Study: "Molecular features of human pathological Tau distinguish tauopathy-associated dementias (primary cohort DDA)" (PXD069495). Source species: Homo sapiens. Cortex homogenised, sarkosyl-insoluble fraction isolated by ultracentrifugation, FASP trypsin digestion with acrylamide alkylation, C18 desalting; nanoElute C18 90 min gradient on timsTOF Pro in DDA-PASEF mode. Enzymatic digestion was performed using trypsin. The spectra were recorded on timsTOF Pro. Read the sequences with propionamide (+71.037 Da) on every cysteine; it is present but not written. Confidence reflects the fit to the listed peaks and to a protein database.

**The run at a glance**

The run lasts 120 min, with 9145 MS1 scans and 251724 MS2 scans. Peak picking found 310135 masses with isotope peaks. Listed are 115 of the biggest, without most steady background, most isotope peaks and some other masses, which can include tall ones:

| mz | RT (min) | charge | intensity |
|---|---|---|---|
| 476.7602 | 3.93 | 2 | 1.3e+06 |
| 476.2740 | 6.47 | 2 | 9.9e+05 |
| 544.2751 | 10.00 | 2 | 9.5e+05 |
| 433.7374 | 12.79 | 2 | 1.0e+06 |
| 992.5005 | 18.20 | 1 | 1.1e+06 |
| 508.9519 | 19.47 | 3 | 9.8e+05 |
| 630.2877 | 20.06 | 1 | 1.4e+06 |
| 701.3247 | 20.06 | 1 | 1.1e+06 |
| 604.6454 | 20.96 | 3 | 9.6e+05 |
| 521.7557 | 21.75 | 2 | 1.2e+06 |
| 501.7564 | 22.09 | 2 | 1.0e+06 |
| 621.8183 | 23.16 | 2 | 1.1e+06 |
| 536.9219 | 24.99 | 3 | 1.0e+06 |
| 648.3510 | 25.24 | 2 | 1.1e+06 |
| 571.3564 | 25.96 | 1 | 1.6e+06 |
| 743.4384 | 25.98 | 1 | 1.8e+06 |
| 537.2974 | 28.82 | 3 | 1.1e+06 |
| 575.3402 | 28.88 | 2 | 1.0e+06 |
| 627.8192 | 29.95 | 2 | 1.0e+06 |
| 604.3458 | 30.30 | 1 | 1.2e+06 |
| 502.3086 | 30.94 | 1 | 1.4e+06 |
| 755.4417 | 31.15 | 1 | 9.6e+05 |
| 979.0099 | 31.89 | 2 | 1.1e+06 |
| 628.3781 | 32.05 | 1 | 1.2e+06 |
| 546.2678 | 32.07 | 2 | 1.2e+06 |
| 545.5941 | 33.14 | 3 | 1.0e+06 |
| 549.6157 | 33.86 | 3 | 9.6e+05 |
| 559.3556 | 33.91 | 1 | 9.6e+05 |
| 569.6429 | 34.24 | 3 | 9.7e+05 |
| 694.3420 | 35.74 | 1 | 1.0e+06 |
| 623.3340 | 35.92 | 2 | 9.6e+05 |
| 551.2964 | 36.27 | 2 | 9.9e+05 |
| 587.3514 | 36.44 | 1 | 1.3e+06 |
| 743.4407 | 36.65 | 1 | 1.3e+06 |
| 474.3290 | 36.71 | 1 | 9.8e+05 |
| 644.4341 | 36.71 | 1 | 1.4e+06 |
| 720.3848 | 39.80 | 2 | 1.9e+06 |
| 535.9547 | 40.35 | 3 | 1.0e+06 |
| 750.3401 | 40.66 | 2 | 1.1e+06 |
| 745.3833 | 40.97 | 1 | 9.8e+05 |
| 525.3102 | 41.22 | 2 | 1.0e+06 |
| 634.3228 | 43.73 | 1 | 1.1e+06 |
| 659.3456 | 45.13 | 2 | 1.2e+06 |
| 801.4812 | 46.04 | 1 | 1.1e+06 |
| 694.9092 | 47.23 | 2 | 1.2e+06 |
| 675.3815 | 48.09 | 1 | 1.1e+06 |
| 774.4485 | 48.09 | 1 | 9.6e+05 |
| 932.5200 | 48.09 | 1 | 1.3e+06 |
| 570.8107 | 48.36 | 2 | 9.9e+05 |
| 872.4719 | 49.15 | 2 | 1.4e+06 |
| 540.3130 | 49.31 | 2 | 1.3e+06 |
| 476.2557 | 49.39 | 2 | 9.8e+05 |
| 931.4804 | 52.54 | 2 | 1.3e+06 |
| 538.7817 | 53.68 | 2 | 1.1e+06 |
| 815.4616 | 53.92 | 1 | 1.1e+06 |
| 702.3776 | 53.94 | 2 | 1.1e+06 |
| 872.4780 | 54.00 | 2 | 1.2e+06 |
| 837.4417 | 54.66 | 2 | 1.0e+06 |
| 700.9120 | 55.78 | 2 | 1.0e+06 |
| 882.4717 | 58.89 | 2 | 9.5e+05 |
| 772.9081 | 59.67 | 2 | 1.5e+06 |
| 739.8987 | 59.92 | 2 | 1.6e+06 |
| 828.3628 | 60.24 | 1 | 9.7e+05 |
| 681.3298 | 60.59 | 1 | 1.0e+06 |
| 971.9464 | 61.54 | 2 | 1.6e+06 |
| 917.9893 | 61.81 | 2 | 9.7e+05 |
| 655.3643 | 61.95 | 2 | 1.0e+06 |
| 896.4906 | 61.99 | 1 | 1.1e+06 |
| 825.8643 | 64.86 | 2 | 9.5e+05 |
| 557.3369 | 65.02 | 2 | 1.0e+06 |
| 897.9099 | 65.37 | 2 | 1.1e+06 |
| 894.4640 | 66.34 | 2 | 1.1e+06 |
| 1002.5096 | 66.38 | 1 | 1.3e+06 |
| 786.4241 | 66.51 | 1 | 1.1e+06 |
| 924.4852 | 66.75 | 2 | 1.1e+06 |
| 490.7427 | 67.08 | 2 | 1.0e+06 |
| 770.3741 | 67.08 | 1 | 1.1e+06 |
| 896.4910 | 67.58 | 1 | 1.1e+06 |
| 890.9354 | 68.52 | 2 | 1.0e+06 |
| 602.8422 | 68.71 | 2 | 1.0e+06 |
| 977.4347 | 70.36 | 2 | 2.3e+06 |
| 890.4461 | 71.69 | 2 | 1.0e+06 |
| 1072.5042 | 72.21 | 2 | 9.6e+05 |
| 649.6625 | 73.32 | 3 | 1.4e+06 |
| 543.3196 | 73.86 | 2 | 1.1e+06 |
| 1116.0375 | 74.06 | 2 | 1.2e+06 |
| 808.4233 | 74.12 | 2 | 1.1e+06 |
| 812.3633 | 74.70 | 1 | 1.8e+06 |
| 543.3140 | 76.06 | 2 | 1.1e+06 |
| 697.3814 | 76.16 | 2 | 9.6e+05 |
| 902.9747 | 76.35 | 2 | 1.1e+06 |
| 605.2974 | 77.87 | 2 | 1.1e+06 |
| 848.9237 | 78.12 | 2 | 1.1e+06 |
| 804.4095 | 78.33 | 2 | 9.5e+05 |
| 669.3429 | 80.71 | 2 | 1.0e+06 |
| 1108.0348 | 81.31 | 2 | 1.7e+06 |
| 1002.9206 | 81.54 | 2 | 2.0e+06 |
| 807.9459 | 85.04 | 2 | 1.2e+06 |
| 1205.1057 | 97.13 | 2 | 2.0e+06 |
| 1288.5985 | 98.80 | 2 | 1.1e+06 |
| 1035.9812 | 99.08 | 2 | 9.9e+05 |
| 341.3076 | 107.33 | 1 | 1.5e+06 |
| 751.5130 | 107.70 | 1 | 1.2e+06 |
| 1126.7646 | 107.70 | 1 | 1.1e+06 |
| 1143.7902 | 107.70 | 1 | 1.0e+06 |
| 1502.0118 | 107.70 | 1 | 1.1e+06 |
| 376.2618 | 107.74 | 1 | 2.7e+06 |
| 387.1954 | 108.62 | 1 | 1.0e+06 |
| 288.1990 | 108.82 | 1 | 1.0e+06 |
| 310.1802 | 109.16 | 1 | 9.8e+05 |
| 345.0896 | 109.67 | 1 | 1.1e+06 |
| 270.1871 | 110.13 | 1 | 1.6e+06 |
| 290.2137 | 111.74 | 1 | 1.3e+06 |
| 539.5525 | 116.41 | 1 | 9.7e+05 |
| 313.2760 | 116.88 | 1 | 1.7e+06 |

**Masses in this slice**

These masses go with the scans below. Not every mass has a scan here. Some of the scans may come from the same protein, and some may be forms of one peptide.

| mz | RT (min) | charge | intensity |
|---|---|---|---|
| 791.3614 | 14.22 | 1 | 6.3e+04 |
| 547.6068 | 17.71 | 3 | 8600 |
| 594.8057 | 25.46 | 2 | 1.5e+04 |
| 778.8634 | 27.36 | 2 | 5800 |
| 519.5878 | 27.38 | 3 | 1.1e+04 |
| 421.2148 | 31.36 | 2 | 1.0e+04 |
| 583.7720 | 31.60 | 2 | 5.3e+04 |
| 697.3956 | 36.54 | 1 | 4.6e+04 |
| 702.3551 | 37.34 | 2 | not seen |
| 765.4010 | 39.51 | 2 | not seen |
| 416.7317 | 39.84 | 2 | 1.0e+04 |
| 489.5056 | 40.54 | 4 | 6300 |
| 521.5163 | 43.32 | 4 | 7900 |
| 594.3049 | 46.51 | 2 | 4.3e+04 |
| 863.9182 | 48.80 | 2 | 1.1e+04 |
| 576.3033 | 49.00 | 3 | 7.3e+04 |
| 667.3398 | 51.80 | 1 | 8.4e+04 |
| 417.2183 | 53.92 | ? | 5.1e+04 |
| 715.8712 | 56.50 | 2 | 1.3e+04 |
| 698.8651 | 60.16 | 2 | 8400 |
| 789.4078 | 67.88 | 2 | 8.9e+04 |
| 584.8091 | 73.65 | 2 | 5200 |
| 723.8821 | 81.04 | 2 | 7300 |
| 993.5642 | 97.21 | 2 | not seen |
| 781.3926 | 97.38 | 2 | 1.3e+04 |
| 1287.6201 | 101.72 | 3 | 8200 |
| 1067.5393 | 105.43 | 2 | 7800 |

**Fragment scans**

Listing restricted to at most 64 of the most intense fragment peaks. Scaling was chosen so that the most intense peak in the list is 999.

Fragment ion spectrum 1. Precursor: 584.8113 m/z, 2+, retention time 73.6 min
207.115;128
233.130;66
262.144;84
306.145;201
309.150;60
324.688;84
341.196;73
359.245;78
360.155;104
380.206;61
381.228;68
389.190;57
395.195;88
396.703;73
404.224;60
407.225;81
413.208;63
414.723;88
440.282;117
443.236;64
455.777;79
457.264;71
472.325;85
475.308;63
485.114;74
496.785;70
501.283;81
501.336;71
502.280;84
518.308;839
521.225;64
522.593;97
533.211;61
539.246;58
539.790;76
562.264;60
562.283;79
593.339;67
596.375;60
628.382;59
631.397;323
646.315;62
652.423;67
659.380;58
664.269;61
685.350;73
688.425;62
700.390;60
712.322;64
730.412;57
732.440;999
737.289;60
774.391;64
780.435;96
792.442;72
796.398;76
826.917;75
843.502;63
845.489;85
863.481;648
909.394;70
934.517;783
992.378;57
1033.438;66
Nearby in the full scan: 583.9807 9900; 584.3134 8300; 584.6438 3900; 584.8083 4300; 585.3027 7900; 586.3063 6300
Candidate: AYAMTIPFVR
Match confidence: secure
Labelled peaks:
207.115	a2
306.145	b3
501.283	y4-NH3
518.308	y4
631.397	y5
732.440	y6
863.481	y7
934.517	y8

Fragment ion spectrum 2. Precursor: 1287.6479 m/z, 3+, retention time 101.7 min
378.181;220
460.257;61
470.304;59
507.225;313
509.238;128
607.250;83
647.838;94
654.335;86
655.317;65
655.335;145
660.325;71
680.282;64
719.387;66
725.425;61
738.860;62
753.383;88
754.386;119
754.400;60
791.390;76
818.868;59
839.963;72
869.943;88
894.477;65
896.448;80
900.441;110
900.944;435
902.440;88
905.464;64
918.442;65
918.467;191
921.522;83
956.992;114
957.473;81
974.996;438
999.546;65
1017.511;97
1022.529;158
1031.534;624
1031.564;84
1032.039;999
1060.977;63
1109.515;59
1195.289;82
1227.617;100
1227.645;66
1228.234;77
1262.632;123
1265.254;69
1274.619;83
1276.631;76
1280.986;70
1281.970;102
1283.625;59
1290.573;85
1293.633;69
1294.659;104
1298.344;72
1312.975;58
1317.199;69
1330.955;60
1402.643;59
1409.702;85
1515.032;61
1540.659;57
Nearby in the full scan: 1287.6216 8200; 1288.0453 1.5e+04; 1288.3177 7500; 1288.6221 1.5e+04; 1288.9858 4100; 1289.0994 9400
Candidate: HLEEPLSLQELDTSSGVLLPFFDPDTNIVYLCGK
Match confidence: uncertain
Labelled peaks:
378.181	y3
507.225	internal PFFD
509.238	b4
654.335	y5
753.383	y6
900.441	y15(2+)
918.467	b17(2+)
956.992	y16(2+)
974.996	b18(2+)
1022.529	b19-H2O(2+)
1031.534	b19(2+)
1032.039	b19(2+) iso1
1276.631	y11-NH3
1281.970	prec-NH3(3+)
1293.633	y11

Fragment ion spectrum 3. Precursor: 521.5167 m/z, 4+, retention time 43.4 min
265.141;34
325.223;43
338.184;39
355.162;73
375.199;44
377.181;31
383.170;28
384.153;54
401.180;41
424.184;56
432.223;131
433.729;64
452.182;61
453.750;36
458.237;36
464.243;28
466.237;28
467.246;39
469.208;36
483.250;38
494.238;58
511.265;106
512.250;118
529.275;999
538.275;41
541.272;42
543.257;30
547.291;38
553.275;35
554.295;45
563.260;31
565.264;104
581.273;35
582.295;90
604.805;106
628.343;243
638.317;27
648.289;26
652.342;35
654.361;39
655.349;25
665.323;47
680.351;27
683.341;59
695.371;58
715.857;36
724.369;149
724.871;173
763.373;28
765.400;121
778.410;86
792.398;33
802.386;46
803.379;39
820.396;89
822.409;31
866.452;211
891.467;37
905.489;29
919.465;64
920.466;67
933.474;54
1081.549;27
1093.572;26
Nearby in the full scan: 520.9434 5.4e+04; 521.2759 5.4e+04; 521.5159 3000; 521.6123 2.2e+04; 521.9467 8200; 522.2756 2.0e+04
Candidate: QFTPCQLLADHANSPNKK
Match confidence: probable
Labelled peaks:
377.181	b3
541.272	y10(2+)
648.289	b5
652.342	y17(3+)
654.361	y12(2+)
1081.549	y10

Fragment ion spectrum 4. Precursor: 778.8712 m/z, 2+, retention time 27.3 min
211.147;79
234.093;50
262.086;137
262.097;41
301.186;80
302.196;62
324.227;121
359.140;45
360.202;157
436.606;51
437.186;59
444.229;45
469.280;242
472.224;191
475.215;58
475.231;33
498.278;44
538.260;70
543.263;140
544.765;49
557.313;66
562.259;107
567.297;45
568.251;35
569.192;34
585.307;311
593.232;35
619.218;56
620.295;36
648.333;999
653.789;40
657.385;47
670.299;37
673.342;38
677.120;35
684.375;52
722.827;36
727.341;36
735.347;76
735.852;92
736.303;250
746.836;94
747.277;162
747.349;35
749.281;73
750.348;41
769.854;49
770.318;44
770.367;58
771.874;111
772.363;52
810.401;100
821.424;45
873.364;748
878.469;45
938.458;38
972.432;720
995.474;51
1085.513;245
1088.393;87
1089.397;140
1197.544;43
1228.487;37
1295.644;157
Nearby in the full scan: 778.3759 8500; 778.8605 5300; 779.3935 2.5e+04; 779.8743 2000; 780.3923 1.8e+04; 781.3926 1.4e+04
Candidate: SCPIIVHCSDGAGR
Match confidence: secure
Labelled peaks:
234.093	a2
262.086	b2
324.227	internal PII
359.140	b3
360.202	y4
437.186	y8(2+)
444.229	a4
472.224	b4
475.231	y5
498.278	internal CPII
543.263	y10(2+)
557.313	a5
562.259	y6
567.297	b5-H2O
585.307	b5
648.333	y12(2+)
684.375	b6
735.347	y13(2+)
735.852	y13(2+) iso1
736.303	y7
769.854	prec-H2O(2+)
770.367	prec-NH3(2+)
821.424	b7
873.364	y8
972.432	y9
995.474	b8
1085.513	y10
1197.544	b10
1295.644	y12

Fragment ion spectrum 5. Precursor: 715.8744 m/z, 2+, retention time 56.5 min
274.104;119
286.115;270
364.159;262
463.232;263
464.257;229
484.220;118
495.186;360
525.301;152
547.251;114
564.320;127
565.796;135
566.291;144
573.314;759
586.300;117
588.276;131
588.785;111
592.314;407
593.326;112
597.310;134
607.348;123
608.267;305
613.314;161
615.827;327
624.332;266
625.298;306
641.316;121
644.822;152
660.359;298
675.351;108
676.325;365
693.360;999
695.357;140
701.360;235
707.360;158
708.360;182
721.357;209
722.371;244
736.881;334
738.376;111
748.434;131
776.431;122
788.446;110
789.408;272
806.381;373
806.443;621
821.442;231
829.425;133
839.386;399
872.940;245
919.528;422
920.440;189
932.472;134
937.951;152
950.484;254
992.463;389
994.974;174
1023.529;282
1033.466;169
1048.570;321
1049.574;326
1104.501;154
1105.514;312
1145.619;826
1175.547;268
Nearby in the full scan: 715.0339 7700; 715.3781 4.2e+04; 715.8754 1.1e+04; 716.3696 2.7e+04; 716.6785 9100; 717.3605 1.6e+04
Candidate: GGGNPELLTQMVSK
Match confidence: secure
Labelled peaks:
286.115	b4
464.257	y4
495.186	b6-NH3
573.314	y10(2+)
592.314	y5
608.267	b7-NH3
625.298	b7
675.351	y6-H2O
676.325	y6-NH3
693.360	y6
707.360	prec-NH3(2+)
721.357	b8-NH3
738.376	b8
789.408	y7-NH3
806.443	y7
919.528	y8
1048.570	y9
1049.574	y9 iso1
1145.619	y10

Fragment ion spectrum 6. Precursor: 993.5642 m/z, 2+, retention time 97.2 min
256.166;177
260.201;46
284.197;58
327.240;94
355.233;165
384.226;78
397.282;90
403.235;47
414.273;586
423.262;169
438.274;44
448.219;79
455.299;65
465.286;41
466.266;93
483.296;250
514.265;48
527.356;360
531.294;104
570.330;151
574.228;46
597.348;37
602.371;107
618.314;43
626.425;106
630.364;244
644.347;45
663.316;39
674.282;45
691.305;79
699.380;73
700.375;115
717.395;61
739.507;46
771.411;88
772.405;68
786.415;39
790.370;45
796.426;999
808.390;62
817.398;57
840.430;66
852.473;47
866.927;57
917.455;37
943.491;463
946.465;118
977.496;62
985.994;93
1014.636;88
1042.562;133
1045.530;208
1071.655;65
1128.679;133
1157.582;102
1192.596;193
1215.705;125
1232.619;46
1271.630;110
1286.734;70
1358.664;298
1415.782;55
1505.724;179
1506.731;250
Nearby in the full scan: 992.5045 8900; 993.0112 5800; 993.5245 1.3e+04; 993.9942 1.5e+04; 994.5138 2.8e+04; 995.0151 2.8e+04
Candidate: VALICEASGGGAFLVLPLGK
Match confidence: secure
Labelled peaks:
284.197	b3
397.282	b4
414.273	y4
527.356	y5
626.425	y6
700.375	b6
739.507	y7
771.411	b7
786.415	y16-H2O(2+)
840.430	b8-H2O
1014.636	y10
1071.655	y11
1128.679	y12
1215.705	y13
1286.734	y14
1415.782	y15

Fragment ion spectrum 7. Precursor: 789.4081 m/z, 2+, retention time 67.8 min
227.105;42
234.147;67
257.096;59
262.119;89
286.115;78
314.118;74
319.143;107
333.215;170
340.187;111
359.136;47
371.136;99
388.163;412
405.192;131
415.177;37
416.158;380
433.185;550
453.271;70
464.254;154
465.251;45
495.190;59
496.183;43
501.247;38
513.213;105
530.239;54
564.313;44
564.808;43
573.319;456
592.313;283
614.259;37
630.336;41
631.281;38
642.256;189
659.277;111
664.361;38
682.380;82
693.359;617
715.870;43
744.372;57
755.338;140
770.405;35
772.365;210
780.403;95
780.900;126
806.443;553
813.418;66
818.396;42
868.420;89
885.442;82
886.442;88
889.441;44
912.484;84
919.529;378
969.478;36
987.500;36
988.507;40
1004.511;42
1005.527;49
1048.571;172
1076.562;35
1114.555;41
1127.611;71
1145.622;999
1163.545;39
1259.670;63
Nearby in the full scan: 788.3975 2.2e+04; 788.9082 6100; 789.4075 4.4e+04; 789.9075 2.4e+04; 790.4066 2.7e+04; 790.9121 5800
Relative to scan 5, the neutral mass is about 147.07 Da heavier. Shared peaks include scan 5's y4, y5, y6, y7, y8, y9, y10 and y10(2+). Shifted by that mass: scan 5's b4 to 433.185 (b5 here), b7 to 772.365 (b8 here), b8 to 885.442 (b9 here).
Candidate: FGGGNPELLTQMVSK
Match confidence: secure
Labelled peaks:
227.105	internal PE
234.147	y2
262.119	b3
286.115	internal GGGN
319.143	b4
333.215	y3
340.187	internal PEL
405.192	a5
415.177	b5-H2O
416.158	b5-NH3
433.185	b5
453.271	internal PELL
464.254	y4
513.213	b6-NH3
530.239	b6
564.313	y10-H2O(2+)
564.808	y10-NH3(2+)
573.319	y10(2+)
592.313	y5
630.336	y11(2+)
631.281	a7
642.256	b7-NH3
659.277	b7
682.380	internal PELLTQ
693.359	y6
715.870	y14(2+)
744.372	a8
755.338	b8-NH3
772.365	b8
780.403	prec-H2O(2+)
780.900	prec-NH3(2+)
806.443	y7
868.420	b9-NH3
885.442	b9
886.442	b9 iso1
919.529	y8
969.478	b10-NH3
1048.571	y9
1114.555	b11
1127.611	y10-H2O
1145.622	y10
1259.670	y11

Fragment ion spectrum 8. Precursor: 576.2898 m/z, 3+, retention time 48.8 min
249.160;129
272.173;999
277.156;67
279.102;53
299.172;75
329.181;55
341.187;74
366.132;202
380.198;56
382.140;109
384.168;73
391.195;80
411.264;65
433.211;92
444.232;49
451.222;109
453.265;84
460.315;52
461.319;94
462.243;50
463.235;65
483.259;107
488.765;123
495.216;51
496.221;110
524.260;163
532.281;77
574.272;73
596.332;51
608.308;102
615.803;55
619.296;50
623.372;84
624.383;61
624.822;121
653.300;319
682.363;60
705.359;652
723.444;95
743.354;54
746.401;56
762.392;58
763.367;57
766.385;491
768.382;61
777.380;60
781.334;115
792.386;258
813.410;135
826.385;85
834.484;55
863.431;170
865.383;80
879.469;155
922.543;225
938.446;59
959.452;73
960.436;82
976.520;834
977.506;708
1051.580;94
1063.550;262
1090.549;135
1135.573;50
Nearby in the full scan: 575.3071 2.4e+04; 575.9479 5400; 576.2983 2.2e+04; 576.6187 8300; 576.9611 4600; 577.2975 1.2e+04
Candidate: SDYINASPIIEHDPR
Match confidence: secure
Labelled peaks:
249.160	internal YI-CO
272.173	y2
277.156	internal YI
299.172	internal INA
366.132	b3
391.195	internal YIN
488.765	y8(2+)
524.260	y4
532.281	y9(2+)
624.822	y11(2+)
653.300	y5
705.359	internal PIIEHD
766.385	y6
879.469	y7
976.520	y8
1063.550	y9

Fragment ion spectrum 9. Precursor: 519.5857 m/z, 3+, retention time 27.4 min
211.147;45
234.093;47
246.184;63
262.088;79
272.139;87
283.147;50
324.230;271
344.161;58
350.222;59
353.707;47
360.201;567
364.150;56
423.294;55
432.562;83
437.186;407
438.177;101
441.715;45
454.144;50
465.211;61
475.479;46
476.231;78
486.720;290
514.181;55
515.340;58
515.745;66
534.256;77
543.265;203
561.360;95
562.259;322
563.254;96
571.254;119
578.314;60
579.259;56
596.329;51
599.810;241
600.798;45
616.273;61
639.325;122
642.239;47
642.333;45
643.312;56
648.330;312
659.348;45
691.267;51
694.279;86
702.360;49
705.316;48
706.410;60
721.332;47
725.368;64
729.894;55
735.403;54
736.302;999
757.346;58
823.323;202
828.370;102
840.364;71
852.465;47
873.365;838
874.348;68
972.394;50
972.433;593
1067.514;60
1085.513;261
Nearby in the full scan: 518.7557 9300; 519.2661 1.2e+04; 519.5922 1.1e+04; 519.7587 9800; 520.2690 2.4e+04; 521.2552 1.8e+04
The same neutral mass as scan 4, at another charge and at about the same time. The peaks in common include that scan's y6, y7, y8, y8(2+), y9, y10, y10(2+) and y12(2+).
Candidate: SCPIIVHCSDGAGR
Match confidence: secure
Labelled peaks:
211.147	internal PI
234.093	a2
262.088	b2
324.230	internal PII
350.222	internal IVH
360.201	y4
437.186	y8(2+)
486.720	y9(2+)
534.256	y10-H2O(2+)
543.265	y10(2+)
562.259	y6
599.810	y11(2+)
639.325	y12-H2O(2+)
648.330	y12(2+)
736.302	y7
873.365	y8
972.433	y9
1067.514	y10-H2O
1085.513	y10

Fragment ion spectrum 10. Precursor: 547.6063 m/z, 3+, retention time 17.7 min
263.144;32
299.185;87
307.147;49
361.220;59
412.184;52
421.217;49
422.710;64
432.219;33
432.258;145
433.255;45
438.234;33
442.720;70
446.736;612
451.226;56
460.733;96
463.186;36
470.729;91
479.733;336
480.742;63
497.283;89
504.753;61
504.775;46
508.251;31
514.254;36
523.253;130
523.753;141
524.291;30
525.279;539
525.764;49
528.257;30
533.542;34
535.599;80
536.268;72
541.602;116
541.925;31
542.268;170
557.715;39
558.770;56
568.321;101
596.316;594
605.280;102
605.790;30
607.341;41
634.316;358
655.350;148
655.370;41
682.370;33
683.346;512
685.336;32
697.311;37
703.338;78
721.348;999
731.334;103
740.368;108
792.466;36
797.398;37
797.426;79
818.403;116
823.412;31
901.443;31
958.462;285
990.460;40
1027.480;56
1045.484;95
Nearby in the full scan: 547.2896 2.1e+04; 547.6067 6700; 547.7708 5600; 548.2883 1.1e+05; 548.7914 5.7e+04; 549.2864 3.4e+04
Candidate: RAAPEASGT(-18.01)PSSDAVSR
Match confidence: probable
Labelled peaks:
263.144	b5(2+)
299.185	b3
361.220	y3
432.258	y4
451.226	y9(2+)
460.733	b10(2+)
470.729	y10-H2O(2+)
479.733	y10(2+)
497.283	a5
508.251	b5-NH3
523.253	y11(2+)
523.753	y11(2+) iso1
525.279	b5
541.602	prec-H2O(3+)
541.925	prec-NH3(3+)
558.770	y12(2+)
568.321	a6
596.316	b6
605.280	b13(2+)
634.316	y6
655.350	a7
683.346	b7
703.338	y7-H2O
721.348	y7
740.368	b8
818.403	y8
823.412	b9
901.443	y9
958.462	y10
990.460	b11-NH3
1027.480	y11-H2O
1045.484	y11

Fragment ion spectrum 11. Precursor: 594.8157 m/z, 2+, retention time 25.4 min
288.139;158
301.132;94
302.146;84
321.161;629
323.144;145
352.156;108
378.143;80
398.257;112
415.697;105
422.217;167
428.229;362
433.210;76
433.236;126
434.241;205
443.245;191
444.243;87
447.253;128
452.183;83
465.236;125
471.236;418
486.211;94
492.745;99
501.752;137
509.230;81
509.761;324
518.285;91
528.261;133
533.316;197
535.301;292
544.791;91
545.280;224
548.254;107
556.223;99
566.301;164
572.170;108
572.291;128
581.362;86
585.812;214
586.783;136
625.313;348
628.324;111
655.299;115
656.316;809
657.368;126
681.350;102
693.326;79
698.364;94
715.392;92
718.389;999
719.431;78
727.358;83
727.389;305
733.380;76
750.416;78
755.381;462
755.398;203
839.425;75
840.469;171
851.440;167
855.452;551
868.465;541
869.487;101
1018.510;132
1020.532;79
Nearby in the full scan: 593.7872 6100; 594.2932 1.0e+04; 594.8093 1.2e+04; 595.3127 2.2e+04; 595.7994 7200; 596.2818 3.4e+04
Candidate: GLYHGQVLCK
Match confidence: secure
Labelled peaks:
288.139	internal LC
301.132	internal YH
321.161	y2
323.144	internal HGQ
422.217	internal HGQV
428.229	y7(2+)
434.241	y3
471.236	b4
486.211	internal YHGQ
509.761	y8(2+)
528.261	b5
533.316	y4
566.301	y9(2+)
585.812	prec-H2O(2+)
628.324	a6
656.316	b6
718.389	y6
727.389	a7
755.381	b7
840.469	a8
851.440	b8-NH3
855.452	y7
868.465	b8
1018.510	y8

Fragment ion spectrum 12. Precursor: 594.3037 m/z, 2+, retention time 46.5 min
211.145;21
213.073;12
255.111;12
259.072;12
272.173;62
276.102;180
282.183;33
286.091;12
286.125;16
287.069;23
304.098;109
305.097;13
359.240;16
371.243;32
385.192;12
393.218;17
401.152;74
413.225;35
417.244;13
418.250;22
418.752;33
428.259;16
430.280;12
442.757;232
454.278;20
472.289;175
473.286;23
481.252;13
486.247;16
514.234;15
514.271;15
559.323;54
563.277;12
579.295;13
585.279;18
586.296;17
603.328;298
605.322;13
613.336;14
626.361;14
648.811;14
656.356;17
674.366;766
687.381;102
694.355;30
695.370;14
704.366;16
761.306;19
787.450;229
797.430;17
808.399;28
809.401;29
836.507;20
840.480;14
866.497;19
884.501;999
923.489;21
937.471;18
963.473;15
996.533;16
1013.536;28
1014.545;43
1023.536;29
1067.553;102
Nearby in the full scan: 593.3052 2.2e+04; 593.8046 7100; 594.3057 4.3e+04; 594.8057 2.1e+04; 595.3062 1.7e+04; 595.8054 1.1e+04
Candidate: CEPIAMTVPR
Match confidence: secure
Labelled peaks:
211.145	internal PI
272.173	y2
276.102	a2
282.183	internal PIA
286.091	b2-H2O
304.098	b2
371.243	y3
401.152	b3
413.225	internal PIAM
442.757	y8(2+)
454.278	y4-H2O
472.289	y4
514.234	b4
514.271	internal PIAMT
585.279	b5
586.296	y5-NH3
603.328	y5
613.336	internal PIAMTV
656.356	y6-H2O
674.366	y6
787.450	y7
866.497	y8-H2O
884.501	y8
996.533	y9-NH3
1013.536	y9

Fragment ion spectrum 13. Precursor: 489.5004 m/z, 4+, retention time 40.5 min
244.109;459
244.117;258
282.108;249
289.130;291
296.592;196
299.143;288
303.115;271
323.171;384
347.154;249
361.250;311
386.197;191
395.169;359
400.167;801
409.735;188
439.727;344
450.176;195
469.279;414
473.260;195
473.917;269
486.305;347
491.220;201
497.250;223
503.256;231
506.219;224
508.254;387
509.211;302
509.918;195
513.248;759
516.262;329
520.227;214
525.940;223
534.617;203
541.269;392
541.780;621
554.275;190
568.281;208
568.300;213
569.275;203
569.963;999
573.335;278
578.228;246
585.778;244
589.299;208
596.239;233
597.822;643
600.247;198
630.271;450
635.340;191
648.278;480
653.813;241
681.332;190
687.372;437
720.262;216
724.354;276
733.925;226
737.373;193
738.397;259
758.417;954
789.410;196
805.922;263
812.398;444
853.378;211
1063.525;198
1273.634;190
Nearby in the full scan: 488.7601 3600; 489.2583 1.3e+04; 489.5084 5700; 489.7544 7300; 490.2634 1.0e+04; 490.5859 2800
Candidate: FTPCQLLADHANSPNKK
Match confidence: secure
Labelled peaks:
395.169	internal ADHA
400.167	internal PCQ
439.727	y8-NH3(2+)
469.279	y4-NH3
486.305	y4
497.250	y9-NH3(2+)
513.248	internal PCQL
520.227	b4
541.269	y10(2+)
573.335	y5
589.299	y11-NH3(2+)
597.822	y11(2+)
630.271	b5-H2O
648.278	b5
687.372	y6
758.417	y7
1063.525	y10-H2O

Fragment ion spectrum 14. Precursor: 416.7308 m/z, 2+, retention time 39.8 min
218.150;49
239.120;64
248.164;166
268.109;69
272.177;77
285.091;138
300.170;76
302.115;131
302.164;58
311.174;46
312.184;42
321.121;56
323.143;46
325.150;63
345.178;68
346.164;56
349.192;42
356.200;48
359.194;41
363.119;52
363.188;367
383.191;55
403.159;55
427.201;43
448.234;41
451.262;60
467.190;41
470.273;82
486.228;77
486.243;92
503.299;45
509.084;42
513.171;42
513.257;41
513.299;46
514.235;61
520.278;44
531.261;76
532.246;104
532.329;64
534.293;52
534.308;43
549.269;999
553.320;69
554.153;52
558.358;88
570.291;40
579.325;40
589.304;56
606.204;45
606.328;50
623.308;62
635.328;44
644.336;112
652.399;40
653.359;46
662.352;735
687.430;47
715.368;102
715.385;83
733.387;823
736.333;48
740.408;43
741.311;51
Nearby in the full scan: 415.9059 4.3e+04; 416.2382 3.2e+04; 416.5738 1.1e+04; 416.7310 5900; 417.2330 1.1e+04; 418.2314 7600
Candidate: VALWDTK
Match confidence: secure
Labelled peaks:
248.164	y2
272.177	internal LW-CO
300.170	internal LW
302.115	internal WD
345.178	y3-H2O
346.164	y3-NH3
363.188	y3
403.159	internal WDT
470.273	b4
531.261	y4-H2O
532.246	y4-NH3
549.269	y4
644.336	y5-H2O
662.352	y5
715.385	y6-H2O
733.387	y6

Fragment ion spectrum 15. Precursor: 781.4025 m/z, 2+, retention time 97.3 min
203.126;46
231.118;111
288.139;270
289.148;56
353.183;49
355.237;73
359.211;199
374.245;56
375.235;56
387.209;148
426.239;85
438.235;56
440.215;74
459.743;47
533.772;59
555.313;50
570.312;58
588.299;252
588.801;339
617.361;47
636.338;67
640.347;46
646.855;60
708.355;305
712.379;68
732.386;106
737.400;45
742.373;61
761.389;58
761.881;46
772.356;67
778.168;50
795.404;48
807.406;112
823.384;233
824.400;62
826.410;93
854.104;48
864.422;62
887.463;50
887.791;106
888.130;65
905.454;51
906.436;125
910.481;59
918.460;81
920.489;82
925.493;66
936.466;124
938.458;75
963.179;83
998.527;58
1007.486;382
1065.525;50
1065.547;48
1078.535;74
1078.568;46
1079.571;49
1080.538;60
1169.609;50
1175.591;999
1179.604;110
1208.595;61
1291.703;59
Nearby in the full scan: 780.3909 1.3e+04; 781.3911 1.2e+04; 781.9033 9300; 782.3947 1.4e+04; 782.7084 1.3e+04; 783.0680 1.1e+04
Candidate: MVGVPAALDMMLTGR
Match confidence: secure
Labelled peaks:
231.118	b2
288.139	b3
359.211	a4
387.209	b4
588.299	y11(2+)
588.801	y11(2+) iso1
708.355	y6
823.384	y7
918.460	y8-H2O
936.466	y8
1007.486	y9
1078.535	y10
1175.591	y11

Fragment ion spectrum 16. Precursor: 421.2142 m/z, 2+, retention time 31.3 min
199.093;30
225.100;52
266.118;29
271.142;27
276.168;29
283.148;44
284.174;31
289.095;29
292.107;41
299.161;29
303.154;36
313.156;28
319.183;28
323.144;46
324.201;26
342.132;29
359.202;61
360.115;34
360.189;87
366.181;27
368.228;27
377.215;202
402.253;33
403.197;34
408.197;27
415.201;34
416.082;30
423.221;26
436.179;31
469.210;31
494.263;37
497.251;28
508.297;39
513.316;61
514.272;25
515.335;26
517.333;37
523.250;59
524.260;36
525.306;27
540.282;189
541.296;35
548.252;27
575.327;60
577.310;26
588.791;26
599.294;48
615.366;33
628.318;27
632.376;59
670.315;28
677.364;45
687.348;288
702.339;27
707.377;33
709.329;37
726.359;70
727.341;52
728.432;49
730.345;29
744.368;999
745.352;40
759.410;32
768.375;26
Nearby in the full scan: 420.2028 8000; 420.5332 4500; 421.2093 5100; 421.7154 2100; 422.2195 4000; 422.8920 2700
Candidate: PGFYTTR
Match confidence: secure
Labelled peaks:
276.168	y2
359.202	y3-H2O
360.189	y3-NH3
377.215	y3
469.210	internal GFYT
523.250	y4-NH3
540.282	y4
548.252	b5-H2O
670.315	y5-NH3
687.348	y5
726.359	y6-H2O
727.341	y6-NH3
744.368	y6

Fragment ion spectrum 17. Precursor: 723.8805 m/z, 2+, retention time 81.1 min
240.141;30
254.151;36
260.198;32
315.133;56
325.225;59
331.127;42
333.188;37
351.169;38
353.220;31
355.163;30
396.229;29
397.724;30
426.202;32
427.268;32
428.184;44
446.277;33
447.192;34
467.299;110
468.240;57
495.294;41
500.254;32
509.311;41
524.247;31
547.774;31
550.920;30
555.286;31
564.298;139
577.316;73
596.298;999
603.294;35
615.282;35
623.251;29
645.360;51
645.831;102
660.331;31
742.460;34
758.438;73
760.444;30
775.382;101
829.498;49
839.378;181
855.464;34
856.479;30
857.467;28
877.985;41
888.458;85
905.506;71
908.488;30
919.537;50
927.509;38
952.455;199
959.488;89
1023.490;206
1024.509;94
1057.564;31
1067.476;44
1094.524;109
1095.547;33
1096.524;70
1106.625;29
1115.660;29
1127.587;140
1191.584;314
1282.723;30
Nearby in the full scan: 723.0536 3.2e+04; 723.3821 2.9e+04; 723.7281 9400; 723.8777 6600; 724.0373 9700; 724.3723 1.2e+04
Candidate: VGVPAALDM(+15.99)MLTGR
Match confidence: probable
Labelled peaks:
254.151	internal GVP
325.225	a4
333.188	y3
353.220	b4
446.277	y4
447.192	internal ALDM(+15.99)
467.299	a6
495.294	b6
547.774	y10(2+)
564.298	y11-CH4SO(2+)
577.316	y5
596.298	y11(2+)
615.282	internal PAALDM(+15.99)
645.831	y12(2+)
775.382	y7-CH4SO
839.378	y7
888.458	y8-CH4SO
952.455	y8
1023.490	y9
1094.524	y10
1127.587	y11-CH4SO
1191.584	y11

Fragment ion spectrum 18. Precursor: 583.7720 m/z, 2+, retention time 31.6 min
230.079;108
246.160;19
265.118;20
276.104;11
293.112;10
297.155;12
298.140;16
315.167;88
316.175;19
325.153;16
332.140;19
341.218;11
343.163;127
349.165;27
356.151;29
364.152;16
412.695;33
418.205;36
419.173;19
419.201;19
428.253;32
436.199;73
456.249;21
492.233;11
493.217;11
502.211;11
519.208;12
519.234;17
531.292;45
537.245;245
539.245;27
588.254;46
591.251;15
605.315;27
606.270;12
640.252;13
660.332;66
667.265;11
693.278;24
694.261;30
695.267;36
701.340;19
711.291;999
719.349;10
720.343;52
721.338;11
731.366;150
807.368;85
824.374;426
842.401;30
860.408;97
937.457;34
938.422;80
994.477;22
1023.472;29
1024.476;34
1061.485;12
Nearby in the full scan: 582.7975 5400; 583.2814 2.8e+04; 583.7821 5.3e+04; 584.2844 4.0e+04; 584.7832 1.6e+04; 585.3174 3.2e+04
Candidate: DGGLICTSCR
Match confidence: secure
Labelled peaks:
230.079	b3
276.104	internal CT
315.167	a4
325.153	b4-H2O
332.140	y2-NH3
341.218	internal GGLI
343.163	b4
349.165	y2
356.151	y5(2+)
412.695	y6(2+)
419.173	y3-NH3
428.253	a5
436.199	y3
456.249	b5
519.234	y4-H2O
537.245	y4
693.278	y5-H2O
694.261	y5-NH3
711.291	y5
824.374	y6
937.457	y7
994.477	y8
Likely interfering peptide: AAYEAELGDAR, charge 2, m/z 583.28; its peaks: y4 418.205, y5 531.292, y6 660.332, y7 731.366, y8 860.408, y9 1023.472

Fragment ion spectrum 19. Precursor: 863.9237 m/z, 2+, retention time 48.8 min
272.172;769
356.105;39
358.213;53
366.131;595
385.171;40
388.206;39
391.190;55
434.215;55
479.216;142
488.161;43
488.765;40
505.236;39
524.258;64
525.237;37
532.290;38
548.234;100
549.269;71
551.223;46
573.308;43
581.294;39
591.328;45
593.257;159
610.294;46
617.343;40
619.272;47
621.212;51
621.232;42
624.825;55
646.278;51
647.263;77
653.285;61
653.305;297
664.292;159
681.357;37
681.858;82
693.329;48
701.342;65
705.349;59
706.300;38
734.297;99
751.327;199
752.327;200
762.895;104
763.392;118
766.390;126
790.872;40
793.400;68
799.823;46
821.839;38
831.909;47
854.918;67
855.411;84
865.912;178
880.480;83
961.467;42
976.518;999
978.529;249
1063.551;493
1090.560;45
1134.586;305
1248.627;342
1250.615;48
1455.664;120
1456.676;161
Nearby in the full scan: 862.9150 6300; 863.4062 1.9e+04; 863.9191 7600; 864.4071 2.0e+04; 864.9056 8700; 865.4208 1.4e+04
Same neutral mass as scan 8, at another charge and at about the same time. Recurring here: that scan's y4, y5, y6, y8, y8(2+), y9, y9(2+) and y11(2+).
Candidate: SDYINASPIIEHDPR
Match confidence: secure
Labelled peaks:
272.172	y2
366.131	b3
479.216	b4
488.765	y8(2+)
524.258	y4
532.290	y9(2+)
593.257	b5
624.825	y11(2+)
646.278	b6-H2O
647.263	b6-NH3
653.305	y5
664.292	b6
681.357	y12(2+)
734.297	b7-NH3
751.327	b7
762.895	y13(2+)
763.392	y13(2+) iso1
766.390	y6
854.918	prec-H2O(2+)
855.411	prec-NH3(2+)
961.467	b9
976.518	y8
1063.551	y9
1134.586	y10
1248.627	y11
1455.664	b13
1456.676	b13 iso1

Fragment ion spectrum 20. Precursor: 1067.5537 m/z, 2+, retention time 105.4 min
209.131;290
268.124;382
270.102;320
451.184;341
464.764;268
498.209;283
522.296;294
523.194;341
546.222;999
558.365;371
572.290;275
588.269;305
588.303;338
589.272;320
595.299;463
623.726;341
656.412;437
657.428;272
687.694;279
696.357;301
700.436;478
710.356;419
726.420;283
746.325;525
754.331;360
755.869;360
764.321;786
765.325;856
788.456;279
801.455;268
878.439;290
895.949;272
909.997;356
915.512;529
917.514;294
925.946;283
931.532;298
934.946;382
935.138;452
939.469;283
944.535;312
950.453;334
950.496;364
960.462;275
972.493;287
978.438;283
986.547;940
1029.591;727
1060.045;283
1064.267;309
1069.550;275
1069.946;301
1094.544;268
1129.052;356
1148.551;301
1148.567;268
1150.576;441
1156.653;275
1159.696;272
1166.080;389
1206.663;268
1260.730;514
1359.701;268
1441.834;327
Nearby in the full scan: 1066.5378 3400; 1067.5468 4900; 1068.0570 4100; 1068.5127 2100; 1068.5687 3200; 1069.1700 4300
Candidate: (+26.02)-DQFEFALTAVAEEVNAILK
Match confidence: outside chance
Labelled peaks:
546.222	b4
558.365	y5
657.428	y6
746.325	b6-H2O
764.321	b6
915.512	y8
950.453	a8
960.462	b8-H2O
978.438	b8
986.547	y9
1148.567	b10
1156.653	y11
1441.834	y14

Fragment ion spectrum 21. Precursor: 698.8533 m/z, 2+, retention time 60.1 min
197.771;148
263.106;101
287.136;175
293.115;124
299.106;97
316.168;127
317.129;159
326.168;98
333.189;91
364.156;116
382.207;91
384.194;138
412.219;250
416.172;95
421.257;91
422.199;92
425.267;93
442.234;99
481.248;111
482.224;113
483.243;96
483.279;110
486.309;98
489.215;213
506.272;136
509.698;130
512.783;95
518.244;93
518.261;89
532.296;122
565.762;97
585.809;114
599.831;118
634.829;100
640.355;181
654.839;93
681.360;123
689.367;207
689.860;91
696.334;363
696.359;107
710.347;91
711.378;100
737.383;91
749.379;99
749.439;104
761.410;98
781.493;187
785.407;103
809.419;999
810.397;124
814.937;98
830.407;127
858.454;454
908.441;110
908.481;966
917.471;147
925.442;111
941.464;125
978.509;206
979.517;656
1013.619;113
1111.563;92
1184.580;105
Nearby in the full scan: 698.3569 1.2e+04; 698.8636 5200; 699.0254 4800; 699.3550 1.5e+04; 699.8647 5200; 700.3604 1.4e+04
Candidate: ATNMAVITDFSAR
Match confidence: secure
Labelled peaks:
287.136	b3
317.129	internal NMA
333.189	y3
489.215	b5
696.334	y6
809.419	y7
908.481	y8
979.517	y9

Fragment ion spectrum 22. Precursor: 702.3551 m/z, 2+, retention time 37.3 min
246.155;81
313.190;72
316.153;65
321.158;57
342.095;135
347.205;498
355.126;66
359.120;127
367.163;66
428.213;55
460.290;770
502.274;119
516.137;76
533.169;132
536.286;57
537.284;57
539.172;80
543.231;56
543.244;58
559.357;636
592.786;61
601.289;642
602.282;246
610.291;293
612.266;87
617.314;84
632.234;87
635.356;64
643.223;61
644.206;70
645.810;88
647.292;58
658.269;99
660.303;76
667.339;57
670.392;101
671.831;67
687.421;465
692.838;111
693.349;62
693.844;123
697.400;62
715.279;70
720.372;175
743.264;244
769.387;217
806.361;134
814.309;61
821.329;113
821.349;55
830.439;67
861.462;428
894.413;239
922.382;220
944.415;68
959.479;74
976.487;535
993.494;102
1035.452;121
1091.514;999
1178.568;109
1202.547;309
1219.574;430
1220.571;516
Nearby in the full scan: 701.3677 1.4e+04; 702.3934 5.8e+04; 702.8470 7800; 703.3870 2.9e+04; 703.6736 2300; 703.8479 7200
Candidate: AIQDDCQVITAR
Match confidence: secure
Labelled peaks:
246.155	y2
313.190	b3
347.205	y3
359.120	internal QDD
428.213	b4
460.290	y4
533.169	internal QDDC
543.244	b5
559.357	y5
601.289	y10-H2O(2+)
610.291	y10(2+)
670.392	y6-NH3
687.421	y6
693.349	prec-H2O(2+)
693.844	prec-NH3(2+)
861.462	y7
944.415	b8
976.487	y8
1091.514	y9
1202.547	y10-NH3
1219.574	y10
1220.571	y10 iso1

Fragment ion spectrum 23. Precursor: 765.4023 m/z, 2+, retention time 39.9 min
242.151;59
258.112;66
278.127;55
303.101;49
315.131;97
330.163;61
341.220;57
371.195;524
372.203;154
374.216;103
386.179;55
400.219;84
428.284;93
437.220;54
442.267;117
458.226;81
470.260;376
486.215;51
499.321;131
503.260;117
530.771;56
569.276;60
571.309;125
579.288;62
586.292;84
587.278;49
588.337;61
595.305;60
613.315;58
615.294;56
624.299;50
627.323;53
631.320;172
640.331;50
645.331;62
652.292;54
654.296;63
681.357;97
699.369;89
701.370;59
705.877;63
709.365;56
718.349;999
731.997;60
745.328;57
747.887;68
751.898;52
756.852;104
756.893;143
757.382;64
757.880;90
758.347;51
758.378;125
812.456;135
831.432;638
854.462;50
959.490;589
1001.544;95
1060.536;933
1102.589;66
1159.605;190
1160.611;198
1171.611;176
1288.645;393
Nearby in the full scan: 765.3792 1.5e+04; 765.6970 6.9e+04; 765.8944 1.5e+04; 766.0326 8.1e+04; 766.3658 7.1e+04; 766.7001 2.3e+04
Candidate: LQEVTQLSQEAQR
Match confidence: secure
Labelled peaks:
242.151	b2
371.195	b3
374.216	y3
442.267	a4
458.226	internal QEVT
470.260	b4
503.260	y4
530.771	y9(2+)
571.309	b5
613.315	y5-H2O
631.320	y5
681.357	b6-H2O
699.369	b6
718.349	y6
756.893	prec-NH3(2+)
812.456	b7
831.432	y7
959.490	y8
1060.536	y9
1159.605	y10
1160.611	y10 iso1
1288.645	y11

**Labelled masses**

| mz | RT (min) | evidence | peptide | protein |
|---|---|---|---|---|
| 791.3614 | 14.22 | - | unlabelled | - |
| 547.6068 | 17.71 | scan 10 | RAAPEASGT(-18.01)PSSDAVSR | CORO1A |
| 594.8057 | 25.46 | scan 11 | GLYHGQVLCK | HADHA |
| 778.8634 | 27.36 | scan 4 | SCPIIVHCSDGAGR | PTPRN (or a close relative) |
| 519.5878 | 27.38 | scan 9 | SCPIIVHCSDGAGR | PTPRN (or a close relative) |
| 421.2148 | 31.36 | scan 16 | PGFYTTR | HADHA |
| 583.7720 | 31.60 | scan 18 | DGGLICTSCR | CORO1A |
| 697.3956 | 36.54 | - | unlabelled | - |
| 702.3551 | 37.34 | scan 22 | AIQDDCQVITAR | VPS51 |
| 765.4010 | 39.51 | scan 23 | LQEVTQLSQEAQR | HADHA |
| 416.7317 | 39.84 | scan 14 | VALWDTK | CORO1A |
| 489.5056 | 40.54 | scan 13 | FTPCQLLADHANSPNKK | HADHA |
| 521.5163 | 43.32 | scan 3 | QFTPCQLLADHANSPNKK | HADHA |
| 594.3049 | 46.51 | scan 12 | CEPIAMTVPR | CORO1A |
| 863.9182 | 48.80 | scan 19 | SDYINASPIIEHDPR | PTPRN |
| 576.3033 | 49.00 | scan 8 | SDYINASPIIEHDPR | PTPRN |
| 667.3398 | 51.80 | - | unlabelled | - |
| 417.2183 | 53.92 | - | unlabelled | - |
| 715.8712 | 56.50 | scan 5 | GGGNPELLTQMVSK | HADHA |
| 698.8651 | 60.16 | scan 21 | ATNMAVITDFSAR | VPS51 |
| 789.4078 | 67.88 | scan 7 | FGGGNPELLTQMVSK | HADHA |
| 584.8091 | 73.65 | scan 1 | AYAMTIPFVR | HADHA |
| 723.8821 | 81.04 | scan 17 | VGVPAALDM(+15.99)MLTGR | HADHA |
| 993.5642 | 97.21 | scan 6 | VALICEASGGGAFLVLPLGK | CORO1A |
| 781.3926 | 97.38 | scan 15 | MVGVPAALDMMLTGR | HADHA |
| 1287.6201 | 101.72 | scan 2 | HLEEPLSLQELDTSSGVLLPFFDPDTNIVYLCGK (uncertain) | CORO1A, if the peptide is right |
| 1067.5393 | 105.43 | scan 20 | (+26.02)-DQFEFALTAVAEEVNAILK (only a guess) | PTPRN, if the peptide is right |

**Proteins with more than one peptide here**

- Scans 1, 3, 5, 7, 11, 13, 15, 16, 17 and 23: 10 peptides of Trifunctional enzyme subunit alpha, mitochondrial (HADHA, P40939). These scans cover residues 113-125, 191-205, 270-279, 341-350, 543-549, 611-625 and 743-760 of its 763 residues.
- Scans 4, 8, 9 and 19: 2 peptides of Receptor-type tyrosine-protein phosphatase-like N (PTPRN, Q16849). These scans cover residues 762-776 and 902-915 of its 979 residues. 1 of the peptides could also come from a close relative. Scan 20 may belong here too.
- Scans 6, 10, 12, 14 and 18: 5 peptides of Coronin-1A (CORO1A, P31146). These scans cover residues 47-66, 187-196, 247-253, 345-354 and 416-432 of its 461 residues. Scan 2 may belong here too.
- Scans 21 and 22: 2 peptides of Vacuolar protein sorting-associated protein 51 homolog (VPS51, Q9UID3). These scans cover residues 140-152 and 221-232 of its 782 residues.